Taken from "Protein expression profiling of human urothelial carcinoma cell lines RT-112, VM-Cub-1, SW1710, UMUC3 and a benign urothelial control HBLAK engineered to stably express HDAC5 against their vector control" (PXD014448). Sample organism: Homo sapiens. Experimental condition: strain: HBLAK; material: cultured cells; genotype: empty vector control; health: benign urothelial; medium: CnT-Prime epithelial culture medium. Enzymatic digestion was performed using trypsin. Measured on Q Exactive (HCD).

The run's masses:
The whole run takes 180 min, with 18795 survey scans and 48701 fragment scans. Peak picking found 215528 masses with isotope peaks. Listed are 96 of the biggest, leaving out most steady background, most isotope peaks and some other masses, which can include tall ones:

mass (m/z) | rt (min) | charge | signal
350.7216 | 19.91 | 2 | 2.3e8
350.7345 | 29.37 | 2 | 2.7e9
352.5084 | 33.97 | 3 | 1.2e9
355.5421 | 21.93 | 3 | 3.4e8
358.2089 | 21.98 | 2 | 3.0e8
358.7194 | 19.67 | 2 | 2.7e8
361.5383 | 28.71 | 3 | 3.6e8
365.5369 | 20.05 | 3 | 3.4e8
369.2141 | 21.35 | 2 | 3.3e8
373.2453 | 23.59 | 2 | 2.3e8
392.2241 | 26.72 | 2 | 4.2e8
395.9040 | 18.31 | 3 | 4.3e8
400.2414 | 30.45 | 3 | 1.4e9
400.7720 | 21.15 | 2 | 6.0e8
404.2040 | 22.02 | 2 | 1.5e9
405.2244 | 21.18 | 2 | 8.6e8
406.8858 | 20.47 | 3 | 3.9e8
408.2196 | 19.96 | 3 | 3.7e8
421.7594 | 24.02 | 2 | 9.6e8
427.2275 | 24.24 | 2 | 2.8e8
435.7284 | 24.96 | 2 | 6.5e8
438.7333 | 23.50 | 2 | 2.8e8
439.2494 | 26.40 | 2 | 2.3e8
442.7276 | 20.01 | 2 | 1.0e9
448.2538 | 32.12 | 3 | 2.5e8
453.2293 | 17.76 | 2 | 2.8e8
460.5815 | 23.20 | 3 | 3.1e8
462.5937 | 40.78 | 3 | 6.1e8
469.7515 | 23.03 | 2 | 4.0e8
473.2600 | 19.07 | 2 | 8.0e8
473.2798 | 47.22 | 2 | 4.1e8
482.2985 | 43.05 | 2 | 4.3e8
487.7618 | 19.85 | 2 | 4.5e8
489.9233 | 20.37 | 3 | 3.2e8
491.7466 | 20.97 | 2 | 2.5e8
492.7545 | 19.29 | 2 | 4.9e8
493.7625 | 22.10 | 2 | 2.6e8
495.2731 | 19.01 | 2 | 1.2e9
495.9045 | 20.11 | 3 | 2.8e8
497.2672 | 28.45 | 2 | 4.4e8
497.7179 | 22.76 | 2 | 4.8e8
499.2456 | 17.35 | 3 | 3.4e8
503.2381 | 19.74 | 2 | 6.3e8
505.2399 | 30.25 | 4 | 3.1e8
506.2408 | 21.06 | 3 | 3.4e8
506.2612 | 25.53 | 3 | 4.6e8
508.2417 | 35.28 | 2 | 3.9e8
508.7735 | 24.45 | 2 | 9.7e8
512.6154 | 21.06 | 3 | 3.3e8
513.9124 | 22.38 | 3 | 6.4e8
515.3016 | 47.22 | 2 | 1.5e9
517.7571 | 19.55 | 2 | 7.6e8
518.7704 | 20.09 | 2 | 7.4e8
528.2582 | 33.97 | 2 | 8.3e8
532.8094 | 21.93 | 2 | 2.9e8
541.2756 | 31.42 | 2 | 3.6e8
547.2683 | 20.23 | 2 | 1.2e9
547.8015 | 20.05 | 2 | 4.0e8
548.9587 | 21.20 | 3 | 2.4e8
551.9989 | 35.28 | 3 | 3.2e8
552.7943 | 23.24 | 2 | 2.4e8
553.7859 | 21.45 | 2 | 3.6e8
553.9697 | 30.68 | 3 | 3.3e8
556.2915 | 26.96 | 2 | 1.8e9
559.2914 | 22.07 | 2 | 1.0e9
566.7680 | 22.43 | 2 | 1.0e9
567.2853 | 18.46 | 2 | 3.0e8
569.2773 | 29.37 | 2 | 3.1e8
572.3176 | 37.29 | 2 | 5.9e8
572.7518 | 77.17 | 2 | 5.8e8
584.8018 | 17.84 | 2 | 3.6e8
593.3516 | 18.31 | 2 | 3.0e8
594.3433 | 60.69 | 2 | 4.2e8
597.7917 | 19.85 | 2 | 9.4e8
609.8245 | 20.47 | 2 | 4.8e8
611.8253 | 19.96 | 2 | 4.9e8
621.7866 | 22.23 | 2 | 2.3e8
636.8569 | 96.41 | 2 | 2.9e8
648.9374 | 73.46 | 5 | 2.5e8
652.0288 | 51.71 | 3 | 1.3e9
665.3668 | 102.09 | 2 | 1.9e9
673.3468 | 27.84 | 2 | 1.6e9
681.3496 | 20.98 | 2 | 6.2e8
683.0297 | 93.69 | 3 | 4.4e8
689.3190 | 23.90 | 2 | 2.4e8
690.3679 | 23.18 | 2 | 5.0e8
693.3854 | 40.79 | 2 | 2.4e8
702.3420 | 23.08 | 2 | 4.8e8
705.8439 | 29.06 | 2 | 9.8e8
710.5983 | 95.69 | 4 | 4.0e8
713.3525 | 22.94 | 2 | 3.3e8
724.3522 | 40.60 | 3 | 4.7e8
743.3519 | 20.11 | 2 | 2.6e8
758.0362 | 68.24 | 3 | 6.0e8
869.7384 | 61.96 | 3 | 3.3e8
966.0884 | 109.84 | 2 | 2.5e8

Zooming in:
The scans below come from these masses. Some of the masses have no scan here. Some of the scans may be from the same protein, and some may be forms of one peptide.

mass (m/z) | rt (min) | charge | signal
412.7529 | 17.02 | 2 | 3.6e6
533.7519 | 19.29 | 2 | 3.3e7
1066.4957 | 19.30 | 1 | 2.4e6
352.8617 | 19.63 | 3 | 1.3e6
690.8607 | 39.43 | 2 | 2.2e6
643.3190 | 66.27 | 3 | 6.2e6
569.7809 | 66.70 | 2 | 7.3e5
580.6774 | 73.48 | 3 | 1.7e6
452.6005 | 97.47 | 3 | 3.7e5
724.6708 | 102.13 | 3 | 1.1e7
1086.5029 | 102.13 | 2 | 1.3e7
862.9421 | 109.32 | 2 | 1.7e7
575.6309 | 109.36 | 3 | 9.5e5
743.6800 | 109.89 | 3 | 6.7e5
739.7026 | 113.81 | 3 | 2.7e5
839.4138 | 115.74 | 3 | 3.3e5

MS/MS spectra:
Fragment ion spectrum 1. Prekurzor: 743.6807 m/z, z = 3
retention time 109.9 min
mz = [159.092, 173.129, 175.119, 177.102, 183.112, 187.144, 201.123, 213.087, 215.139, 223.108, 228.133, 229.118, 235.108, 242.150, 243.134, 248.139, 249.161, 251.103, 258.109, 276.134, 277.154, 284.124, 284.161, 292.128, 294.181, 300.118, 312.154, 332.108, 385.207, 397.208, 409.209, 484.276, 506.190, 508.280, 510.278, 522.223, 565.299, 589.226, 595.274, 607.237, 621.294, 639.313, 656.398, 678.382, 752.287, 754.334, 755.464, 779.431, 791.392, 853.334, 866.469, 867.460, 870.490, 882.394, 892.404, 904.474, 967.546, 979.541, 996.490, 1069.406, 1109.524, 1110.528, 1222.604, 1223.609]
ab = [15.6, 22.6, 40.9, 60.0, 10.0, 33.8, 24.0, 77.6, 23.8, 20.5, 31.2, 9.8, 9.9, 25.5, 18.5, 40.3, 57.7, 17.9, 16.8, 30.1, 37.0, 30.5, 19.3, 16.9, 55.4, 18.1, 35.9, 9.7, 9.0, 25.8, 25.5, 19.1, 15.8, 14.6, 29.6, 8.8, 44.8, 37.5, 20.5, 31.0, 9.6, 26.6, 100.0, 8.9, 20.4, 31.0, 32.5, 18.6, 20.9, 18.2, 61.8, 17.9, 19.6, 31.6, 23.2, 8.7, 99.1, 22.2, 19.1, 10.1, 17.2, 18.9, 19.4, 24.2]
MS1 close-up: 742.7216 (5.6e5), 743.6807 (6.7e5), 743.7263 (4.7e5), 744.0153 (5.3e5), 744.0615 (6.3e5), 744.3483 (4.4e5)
Match: (+57.02)-FADDTYTESYISTIGVDFK, 70%
Protein: Ras-related protein Rab-1A (RAB1A, P62820) (or a close relative), if the peptide is right
Fragment ions: 866.469 [y8], 177.102 [a1], 294.181 [y2], 565.299 [y5], 248.139 [a2], 589.226 [b5-H2O], 277.154 [y2-NH3], 607.237 [b5], 276.134 [b2], 409.209 [y3], 979.541 [y9], 752.287 [b6-H2O], 779.431 [y7], 853.334 [b7-H2O], 506.190 [b4], 508.280 [y4], 1069.406 [b9-H2O], 332.108 [int. DDT], 385.207 [int. IGVD], 678.382 [y6]

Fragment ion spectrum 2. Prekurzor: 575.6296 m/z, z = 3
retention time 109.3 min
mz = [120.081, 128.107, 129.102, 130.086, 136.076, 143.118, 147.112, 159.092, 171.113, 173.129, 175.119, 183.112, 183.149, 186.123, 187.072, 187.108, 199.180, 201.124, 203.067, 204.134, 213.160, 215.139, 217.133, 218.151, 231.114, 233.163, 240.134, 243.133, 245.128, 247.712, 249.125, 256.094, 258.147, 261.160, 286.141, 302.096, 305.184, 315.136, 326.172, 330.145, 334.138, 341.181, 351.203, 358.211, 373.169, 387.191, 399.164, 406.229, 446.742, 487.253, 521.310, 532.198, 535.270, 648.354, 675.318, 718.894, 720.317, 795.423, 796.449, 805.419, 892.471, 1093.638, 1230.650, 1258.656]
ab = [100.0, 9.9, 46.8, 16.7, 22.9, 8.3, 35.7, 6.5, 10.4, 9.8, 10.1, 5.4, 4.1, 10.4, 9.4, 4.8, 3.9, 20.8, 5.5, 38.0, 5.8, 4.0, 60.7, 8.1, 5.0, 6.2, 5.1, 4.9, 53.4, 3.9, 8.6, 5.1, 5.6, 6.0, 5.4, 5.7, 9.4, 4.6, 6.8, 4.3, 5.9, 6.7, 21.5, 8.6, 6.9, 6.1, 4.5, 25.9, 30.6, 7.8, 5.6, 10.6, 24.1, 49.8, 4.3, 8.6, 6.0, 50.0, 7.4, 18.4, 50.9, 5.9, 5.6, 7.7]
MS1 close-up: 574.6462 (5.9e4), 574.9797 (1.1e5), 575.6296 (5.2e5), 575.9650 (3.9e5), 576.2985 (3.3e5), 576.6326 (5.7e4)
Match: EFADSLGIPFLETSAK, 99%
Protein: Ras-related protein Rab-1A (RAB1A, P62820) (or a close relative)
Fragment ions: 120.081 [Imm-F], 217.133 [int. PF-CO], 245.128 [int. PF], 892.471 [y8], 795.423 [y7], 648.354 [y6], 129.102 [y1-H2O], 147.112 [y1], 446.742 [y8²⁺], 406.229 [y4], 535.270 [y5], 201.124 [y2-NH3], 130.086 [y1-NH3], 532.198 [b5-H2O], 171.113 [int. LG], 187.072 [int. AD], 305.184 [y3], 249.125 [a2], 358.211 [int. IPF], 143.118 [int. LG-CO], 218.151 [y2], 487.253 [int. PFLE], 373.169 [int. DSLG], 233.163 [int. FL-CO], 261.160 [int. FL], 720.317 [b7], 334.138 [int. FAD], 258.147 [int. SLG], 203.067 [int. DS], 240.134 [int. SLG-H2O], 243.133 [int. LE], 330.145 [b3-H2O], 215.139 [int. LE-CO]

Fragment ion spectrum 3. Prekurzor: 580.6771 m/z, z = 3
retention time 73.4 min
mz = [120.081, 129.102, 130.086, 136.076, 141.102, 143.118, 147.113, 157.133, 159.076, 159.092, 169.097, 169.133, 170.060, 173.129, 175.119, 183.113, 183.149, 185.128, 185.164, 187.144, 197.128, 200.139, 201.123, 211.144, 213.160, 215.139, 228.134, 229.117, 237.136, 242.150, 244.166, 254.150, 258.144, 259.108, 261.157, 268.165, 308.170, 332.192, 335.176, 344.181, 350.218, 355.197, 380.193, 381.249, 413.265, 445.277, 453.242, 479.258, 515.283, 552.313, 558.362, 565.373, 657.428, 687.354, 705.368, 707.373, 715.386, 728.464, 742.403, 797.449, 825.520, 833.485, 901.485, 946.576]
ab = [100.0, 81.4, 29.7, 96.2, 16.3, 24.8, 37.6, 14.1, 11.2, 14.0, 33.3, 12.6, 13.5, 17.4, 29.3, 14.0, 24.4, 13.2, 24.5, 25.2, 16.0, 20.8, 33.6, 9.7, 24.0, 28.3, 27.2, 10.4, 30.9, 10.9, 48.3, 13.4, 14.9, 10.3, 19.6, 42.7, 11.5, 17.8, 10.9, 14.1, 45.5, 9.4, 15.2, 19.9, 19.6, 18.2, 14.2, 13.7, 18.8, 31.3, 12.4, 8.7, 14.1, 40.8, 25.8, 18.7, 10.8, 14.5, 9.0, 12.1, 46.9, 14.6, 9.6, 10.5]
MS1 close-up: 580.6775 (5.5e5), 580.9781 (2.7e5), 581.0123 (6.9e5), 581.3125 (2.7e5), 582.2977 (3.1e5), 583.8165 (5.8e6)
Match: VHLPNGSPIPAVLLANK, 99%
Protein: Ras-related protein Rab-32 (RAB32, Q13637)
Fragment ions: 129.102 [y1-H2O], 825.520 [y8], 350.218 [b3], 268.165 [int. PAV], 687.354 [b7-H2O], 147.113 [y1], 237.136 [b2], 130.086 [y1-NH3], 705.368 [b7], 381.249 [int. IPAV], 261.157 [y2], 413.265 [y8²⁺], 445.277 [y4], 332.192 [y3], 728.464 [y7], 657.428 [y6], 344.181 [b7-H2O²⁺], 558.362 [y5], 797.449 [b16²⁺], 355.197 [int. GSPI], 565.373 [int. PAVLLA]

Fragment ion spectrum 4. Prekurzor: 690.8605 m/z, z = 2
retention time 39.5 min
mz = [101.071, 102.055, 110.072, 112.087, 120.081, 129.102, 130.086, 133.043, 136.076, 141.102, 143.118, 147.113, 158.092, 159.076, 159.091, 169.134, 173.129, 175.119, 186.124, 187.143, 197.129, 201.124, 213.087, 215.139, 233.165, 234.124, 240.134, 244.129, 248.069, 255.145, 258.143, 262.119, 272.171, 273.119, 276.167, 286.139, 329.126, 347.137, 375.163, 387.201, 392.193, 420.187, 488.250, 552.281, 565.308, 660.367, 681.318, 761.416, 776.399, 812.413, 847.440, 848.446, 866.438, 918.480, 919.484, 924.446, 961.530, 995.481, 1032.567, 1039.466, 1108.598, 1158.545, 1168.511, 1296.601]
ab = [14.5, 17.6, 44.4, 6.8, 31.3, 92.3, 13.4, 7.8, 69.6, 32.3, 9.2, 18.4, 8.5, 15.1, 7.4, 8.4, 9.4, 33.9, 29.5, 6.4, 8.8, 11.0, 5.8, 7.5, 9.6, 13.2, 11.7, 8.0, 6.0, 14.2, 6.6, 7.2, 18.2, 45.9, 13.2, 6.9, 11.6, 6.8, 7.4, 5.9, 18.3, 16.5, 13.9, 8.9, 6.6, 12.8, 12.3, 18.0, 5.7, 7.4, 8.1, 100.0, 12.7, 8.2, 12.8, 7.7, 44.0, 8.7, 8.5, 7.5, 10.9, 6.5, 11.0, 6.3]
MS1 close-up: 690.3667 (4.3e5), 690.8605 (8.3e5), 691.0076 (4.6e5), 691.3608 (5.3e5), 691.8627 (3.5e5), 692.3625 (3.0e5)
Match: TGNFISTSTSLPR, 99%
Protein: U3 small nucleolar RNA-associated protein 18 homolog (UTP18, Q9Y5J1)
Fragment ions: 848.446 [y8], 273.119 [b3], 961.530 [y9], 175.119 [y1], 120.081 [Imm-F], 392.193 [a4], 272.171 [y2], 761.416 [y7], 420.187 [b4], 159.076 [b2], 255.145 [y2-NH3], 660.367 [y6], 1108.598 [y10], 158.092 [y1-NH3], 112.087 [Imm-R-NH3]
Looks chimeric with: LTIHGDLYYEGKEFETR, 3+, precursor 691.01. Ions: 215.139 [b2], 276.167 [y2], 552.281 [y4], 681.318 [y5], 866.438 [y7], 995.481 [y8], 1158.545 [y9]

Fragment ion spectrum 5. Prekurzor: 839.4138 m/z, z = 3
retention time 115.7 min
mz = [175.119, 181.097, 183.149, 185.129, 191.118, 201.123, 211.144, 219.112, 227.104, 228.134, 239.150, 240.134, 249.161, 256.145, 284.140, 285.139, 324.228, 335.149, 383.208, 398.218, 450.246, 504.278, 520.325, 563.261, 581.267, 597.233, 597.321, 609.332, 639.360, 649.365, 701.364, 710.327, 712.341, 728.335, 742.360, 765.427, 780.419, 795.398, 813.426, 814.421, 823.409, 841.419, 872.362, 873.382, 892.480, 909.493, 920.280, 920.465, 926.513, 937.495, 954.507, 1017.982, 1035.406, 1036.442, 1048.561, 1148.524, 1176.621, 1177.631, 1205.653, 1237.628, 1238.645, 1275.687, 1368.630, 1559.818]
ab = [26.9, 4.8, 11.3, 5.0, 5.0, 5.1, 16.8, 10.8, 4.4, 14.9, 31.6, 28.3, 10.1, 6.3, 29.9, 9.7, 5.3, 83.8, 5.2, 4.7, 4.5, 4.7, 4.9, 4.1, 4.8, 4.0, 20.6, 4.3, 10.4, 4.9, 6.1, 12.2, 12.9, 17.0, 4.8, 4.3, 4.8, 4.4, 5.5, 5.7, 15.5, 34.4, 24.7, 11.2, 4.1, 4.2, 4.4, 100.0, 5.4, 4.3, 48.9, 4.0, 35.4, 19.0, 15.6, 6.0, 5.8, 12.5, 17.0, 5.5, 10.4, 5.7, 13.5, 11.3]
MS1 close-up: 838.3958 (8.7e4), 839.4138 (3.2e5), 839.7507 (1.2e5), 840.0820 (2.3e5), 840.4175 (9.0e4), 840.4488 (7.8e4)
Match: LAVVHESEGLLGYIYC(+57.02)DFFQR, 99%
Protein: Mitochondrial intermediate peptidase (MIPEP, Q99797)
Fragment ions: 175.119 [y1], 872.362 [y6], 597.321 [y4], 1205.653 [b12], 712.341 [y5], 1148.524 [y8], 185.129 [b2], 649.365 [b6], 520.325 [b5], 450.246 [y3]

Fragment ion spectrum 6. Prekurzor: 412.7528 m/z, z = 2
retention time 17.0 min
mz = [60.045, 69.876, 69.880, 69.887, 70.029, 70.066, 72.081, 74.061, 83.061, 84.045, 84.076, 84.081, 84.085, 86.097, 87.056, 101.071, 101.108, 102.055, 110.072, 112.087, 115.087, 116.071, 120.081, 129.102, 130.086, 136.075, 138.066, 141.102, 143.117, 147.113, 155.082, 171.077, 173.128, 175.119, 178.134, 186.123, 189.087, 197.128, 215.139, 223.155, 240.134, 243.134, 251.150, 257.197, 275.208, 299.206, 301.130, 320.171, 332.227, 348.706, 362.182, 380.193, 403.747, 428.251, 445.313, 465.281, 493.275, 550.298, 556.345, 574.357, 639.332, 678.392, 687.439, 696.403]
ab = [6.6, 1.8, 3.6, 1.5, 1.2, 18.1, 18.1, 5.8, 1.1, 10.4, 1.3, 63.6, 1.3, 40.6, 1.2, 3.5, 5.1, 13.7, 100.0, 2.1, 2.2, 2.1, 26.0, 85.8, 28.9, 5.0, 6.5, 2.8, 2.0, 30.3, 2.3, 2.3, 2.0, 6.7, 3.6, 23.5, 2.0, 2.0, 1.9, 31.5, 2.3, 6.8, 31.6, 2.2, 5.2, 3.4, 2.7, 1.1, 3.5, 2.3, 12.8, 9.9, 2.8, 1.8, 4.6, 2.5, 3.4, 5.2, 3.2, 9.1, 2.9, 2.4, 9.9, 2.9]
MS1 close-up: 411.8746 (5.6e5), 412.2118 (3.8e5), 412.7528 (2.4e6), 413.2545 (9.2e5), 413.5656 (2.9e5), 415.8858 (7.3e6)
Match: HLELGKK, 99%
Protein: DnaJ homolog subfamily C member 3 (DNAJC3, Q13217)
Fragment ions: 110.072 [Imm-H], 129.102 [y1-H2O], 84.081 [Imm-K-NH3], 86.097 [Imm-L/I], 251.150 [b2], 223.155 [a2], 147.113 [y1], 130.086 [y1-NH3], 186.123 [int. GK], 102.055 [Imm-E], 362.182 [b3-H2O], 84.045 [Imm-E-H2O], 687.439 [y6], 380.193 [b3], 574.357 [y5], 243.134 [int. LE], 275.208 [y2], 550.298 [b5], 101.108 [Imm-K], 445.313 [y4], 332.227 [y3], 493.275 [b4], 299.206 [int. LGK], 556.345 [y5-H2O], 403.747 [parent-H2O²⁺], 465.281 [a4], 678.392 [b6], 257.197 [y2-H2O], 215.139 [int. LE-CO], 428.251 [int. ELGK]

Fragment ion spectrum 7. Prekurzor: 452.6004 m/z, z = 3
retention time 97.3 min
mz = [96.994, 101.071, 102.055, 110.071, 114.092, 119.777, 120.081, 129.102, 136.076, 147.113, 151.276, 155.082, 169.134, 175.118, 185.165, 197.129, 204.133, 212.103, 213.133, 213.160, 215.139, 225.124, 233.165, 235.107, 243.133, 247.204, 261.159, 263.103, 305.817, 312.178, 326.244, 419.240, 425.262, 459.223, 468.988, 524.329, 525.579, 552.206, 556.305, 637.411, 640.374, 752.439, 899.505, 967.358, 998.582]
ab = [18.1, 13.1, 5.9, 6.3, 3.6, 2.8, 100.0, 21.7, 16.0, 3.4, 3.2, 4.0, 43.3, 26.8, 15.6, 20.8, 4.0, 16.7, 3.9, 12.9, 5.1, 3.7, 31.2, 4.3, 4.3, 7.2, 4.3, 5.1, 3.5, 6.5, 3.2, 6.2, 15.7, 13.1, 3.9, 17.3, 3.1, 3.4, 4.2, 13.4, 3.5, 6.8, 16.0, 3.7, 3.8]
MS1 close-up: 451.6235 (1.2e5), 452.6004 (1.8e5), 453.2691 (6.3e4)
Match: FLPVFDIVIHR, 99%
Protein: Mediator of RNA polymerase II transcription subunit 23 (MED23, Q9ULK4)
Fragment ions: 120.081 [Imm-F], 169.134 [int. PV-CO], 233.165 [a2], 175.118 [y1], 197.129 [int. PV], 524.329 [y4], 899.505 [y7], 425.262 [y3], 185.165 [int. IV-CO], 637.411 [y5], 459.223 [int. PVFD], 213.160 [int. IV], 752.439 [y6], 312.178 [y2], 110.071 [Imm-H], 263.103 [int. FD], 261.159 [b2], 235.107 [int. FD-CO], 213.133 [y3²⁺], 998.582 [y8], 326.244 [int. IVI]

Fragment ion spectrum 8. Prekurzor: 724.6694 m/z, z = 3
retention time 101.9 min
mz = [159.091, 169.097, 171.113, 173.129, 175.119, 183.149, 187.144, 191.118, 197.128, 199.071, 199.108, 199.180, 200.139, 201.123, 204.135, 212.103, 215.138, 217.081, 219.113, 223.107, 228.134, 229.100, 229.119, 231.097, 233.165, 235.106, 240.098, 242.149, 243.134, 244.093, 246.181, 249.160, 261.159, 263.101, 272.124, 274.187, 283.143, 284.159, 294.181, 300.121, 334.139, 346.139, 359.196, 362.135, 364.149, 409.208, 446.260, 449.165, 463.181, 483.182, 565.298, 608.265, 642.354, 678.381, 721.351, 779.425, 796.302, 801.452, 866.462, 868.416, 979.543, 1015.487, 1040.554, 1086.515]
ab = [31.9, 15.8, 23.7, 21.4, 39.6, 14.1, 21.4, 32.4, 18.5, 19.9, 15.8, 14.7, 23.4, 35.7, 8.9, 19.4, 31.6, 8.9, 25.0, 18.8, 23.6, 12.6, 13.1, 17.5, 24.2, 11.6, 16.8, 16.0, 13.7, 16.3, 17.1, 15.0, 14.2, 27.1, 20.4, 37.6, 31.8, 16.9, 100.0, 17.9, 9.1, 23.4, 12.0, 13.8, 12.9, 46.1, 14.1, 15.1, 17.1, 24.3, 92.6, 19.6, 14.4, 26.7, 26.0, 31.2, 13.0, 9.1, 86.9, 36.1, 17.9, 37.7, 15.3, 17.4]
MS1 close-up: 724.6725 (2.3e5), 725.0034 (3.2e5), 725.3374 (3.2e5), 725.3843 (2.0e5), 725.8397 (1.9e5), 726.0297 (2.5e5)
Match: FADDTYTESYISTIGVDFK, 90%
Protein: Ras-related protein Rab-1A (RAB1A, P62820) (or a close relative)
Fragment ions: 294.181 [y2], 565.298 [y5], 866.462 [y8], 409.208 [y3], 191.118 [a2], 779.425 [y7], 678.381 [y6], 219.113 [b2], 272.124 [int. GVD], 979.543 [y9], 449.165 [b4], 334.139 [b3]

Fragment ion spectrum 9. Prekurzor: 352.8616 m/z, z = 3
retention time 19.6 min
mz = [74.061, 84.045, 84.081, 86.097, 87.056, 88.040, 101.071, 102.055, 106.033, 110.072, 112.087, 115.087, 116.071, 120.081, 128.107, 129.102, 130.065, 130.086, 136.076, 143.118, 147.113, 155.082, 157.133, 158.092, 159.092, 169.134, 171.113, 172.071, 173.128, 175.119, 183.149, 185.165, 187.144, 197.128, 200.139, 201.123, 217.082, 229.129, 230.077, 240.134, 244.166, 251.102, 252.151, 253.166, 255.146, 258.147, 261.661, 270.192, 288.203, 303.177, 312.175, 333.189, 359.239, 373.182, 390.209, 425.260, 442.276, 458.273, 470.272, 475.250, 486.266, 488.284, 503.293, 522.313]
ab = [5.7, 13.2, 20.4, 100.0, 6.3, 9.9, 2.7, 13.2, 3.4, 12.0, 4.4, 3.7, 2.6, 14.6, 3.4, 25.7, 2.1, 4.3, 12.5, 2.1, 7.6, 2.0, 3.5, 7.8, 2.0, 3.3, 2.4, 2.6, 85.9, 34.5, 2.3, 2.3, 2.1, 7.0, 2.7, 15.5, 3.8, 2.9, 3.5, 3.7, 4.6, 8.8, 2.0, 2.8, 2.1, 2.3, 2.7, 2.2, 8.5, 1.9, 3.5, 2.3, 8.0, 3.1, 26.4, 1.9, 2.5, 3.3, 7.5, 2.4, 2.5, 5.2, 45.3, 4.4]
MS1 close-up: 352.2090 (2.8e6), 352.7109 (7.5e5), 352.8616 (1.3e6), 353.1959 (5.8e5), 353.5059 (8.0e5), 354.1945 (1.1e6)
Match: DEKPVEAIR, 70%
Protein: DnaJ homolog subfamily C member 3 (DNAJC3, Q13217), if the peptide is right
Fragment ions: 86.097 [Imm-L/I], 175.119 [y1], 84.081 [Imm-K-NH3], 84.045 [Imm-E-H2O], 102.055 [Imm-E], 88.040 [a1], 288.203 [y2], 359.239 [y3], 158.092 [y1-NH3], 470.272 [y4-H2O], 488.284 [y4], 112.087 [Imm-R-NH3], 217.082 [a2], 270.192 [y2-H2O]

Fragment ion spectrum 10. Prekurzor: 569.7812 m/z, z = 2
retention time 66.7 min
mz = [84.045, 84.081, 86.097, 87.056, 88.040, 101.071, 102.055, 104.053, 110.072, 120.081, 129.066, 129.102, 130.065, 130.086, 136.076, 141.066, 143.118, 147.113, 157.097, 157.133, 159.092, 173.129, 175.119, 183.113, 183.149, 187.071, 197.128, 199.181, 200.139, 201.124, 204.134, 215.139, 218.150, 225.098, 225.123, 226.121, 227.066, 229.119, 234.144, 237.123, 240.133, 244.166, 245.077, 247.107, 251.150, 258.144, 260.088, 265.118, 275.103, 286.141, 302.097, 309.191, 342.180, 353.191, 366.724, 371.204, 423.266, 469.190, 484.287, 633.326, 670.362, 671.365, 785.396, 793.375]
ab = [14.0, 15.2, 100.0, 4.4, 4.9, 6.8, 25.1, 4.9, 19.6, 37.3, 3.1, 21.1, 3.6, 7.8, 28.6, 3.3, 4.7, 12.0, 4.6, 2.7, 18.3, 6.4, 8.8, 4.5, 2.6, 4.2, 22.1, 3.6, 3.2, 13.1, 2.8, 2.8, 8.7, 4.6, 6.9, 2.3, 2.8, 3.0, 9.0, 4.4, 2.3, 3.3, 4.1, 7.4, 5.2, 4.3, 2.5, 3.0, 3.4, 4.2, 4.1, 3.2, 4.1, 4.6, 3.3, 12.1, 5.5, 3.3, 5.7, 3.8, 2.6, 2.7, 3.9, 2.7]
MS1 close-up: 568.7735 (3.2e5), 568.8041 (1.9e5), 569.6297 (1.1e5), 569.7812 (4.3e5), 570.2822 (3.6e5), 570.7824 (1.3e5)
Match: (-17.03)-QLEDWLHSK, 99%
Protein: DNA repair protein RAD50 (RAD50, Q92878)
Fragment ions: 86.097 [Imm-L/I], 102.055 [Imm-E], 197.128 [a2], 129.102 [y1-H2O], 110.072 [Imm-H], 159.092 [Imm-W], 84.081 [Imm-K-NH3], 84.045 [a1], 371.204 [y3], 147.113 [y1], 234.144 [y2], 130.086 [y1-NH3], 225.123 [b2], 101.071 [Imm-Q], 484.287 [y4], 251.150 [int. LH], 88.040 [Imm-D], 353.191 [y3-H2O], 225.098 [int. HS], 245.077 [int. ED], 785.396 [y6], 469.190 [b4], 227.066 [int. ED-H2O], 670.362 [y5]

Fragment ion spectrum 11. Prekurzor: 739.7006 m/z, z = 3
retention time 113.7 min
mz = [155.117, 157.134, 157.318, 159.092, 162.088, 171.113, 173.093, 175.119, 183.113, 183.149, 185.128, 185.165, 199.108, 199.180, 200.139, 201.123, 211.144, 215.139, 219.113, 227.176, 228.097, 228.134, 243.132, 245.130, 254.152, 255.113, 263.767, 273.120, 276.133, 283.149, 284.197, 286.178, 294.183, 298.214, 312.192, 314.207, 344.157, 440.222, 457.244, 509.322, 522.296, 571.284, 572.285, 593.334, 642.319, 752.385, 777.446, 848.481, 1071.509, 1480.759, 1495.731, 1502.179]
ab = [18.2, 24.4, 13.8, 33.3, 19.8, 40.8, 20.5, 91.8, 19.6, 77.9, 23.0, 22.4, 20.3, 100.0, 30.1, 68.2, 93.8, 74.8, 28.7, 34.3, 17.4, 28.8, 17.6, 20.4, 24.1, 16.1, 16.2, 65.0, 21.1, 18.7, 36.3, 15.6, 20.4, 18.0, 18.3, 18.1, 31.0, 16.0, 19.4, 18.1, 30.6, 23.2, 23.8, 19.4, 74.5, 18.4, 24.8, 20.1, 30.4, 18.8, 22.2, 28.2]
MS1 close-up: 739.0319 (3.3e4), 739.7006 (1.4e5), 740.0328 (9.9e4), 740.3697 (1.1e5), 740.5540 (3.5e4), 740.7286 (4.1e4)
Match: (+57.02)-SQALNAFGSGDYTAAIAFLDK, 40%
Protein: DnaJ homolog subfamily C member 3 (DNAJC3, Q13217), if the peptide is right
Fragment ions: 642.319 [b6], 273.120 [b2], 344.157 [b3], 522.296 [y4], 777.446 [y7], 571.284 [b5], 276.133 [int. AFG], 848.481 [y8], 593.334 [y5], 457.244 [b4], 255.113 [b2-H2O], 440.222 [b4-NH3]

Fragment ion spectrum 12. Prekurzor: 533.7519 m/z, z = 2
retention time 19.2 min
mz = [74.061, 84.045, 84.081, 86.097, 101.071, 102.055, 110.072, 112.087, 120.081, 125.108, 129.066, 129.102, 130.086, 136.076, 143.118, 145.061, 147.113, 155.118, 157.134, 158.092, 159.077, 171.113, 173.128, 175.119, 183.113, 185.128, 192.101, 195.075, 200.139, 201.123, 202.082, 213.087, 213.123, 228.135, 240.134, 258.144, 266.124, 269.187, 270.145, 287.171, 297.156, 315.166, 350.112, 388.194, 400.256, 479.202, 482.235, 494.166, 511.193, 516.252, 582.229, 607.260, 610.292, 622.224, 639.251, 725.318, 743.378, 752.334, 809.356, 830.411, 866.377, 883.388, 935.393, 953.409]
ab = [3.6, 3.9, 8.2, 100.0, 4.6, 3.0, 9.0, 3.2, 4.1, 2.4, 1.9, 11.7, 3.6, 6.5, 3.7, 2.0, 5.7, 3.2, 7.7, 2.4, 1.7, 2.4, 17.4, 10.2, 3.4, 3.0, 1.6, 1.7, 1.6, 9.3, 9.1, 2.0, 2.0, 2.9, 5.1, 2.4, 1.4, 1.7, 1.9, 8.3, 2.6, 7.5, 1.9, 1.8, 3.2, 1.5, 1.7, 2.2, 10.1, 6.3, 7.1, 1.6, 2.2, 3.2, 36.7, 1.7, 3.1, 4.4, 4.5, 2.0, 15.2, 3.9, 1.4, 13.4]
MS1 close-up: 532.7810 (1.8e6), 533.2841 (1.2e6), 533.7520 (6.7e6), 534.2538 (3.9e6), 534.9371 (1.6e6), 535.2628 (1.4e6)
Match: KEGQQSSM(+15.99)R, 90%
Protein: Aryl hydrocarbon receptor nuclear translocator 2 (ARNT2, Q9HBZ2) (or a close relative)
Fragment ions: 175.119 [y1], 287.171 [a3], 84.081 [Imm-K-NH3], 315.166 [b3], 240.134 [b2-H2O], 101.071 [Imm-Q], 809.356 [y7], 752.334 [y6], 84.045 [Imm-E-H2O], 112.087 [Imm-R-NH3], 102.055 [Imm-E], 297.156 [b3-H2O], 158.092 [y1-NH3], 258.144 [b2]

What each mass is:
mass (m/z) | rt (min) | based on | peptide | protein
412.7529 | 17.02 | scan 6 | HLELGKK | DNAJC3
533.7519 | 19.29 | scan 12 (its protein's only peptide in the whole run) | KEGQQSSM(+15.99)R | ARNT2 (or a close relative) (rests on one peptide)
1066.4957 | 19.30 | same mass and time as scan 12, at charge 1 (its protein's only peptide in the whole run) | KEGQQSSM(+15.99)R | ARNT2 (or a close relative) (rests on one peptide)
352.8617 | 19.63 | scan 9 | DEKPVEAIR (uncertain) | DNAJC3, if the peptide is right
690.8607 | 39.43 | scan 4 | TGNFISTSTSLPR | UTP18
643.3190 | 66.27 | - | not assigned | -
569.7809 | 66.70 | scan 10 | (-17.03)-QLEDWLHSK | RAD50
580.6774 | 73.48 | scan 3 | VHLPNGSPIPAVLLANK | RAB32
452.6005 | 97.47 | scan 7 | FLPVFDIVIHR | MED23
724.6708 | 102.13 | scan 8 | FADDTYTESYISTIGVDFK | RAB1A (or a close relative)
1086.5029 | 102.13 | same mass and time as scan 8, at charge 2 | FADDTYTESYISTIGVDFK | RAB1A (or a close relative)
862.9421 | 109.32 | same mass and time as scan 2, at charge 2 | EFADSLGIPFLETSAK | RAB1A (or a close relative)
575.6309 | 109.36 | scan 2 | EFADSLGIPFLETSAK | RAB1A (or a close relative)
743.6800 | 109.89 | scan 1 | (+57.02)-FADDTYTESYISTIGVDFK (uncertain) | RAB1A (or a close relative), if the peptide is right
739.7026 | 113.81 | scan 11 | (+57.02)-SQALNAFGSGDYTAAIAFLDK (only a guess) | DNAJC3, if the peptide is right
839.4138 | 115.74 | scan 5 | LAVVHESEGLLGYIYC(+57.02)DFFQR | MIPEP

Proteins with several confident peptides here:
- Scans 2 and 8: 2 peptides of Ras-related protein Rab-1A (RAB1A, P62820). These scans cover residues 31-49 and 141-156 of its 205 residues. Each could also come from a close relative. Scan 1 may belong here too.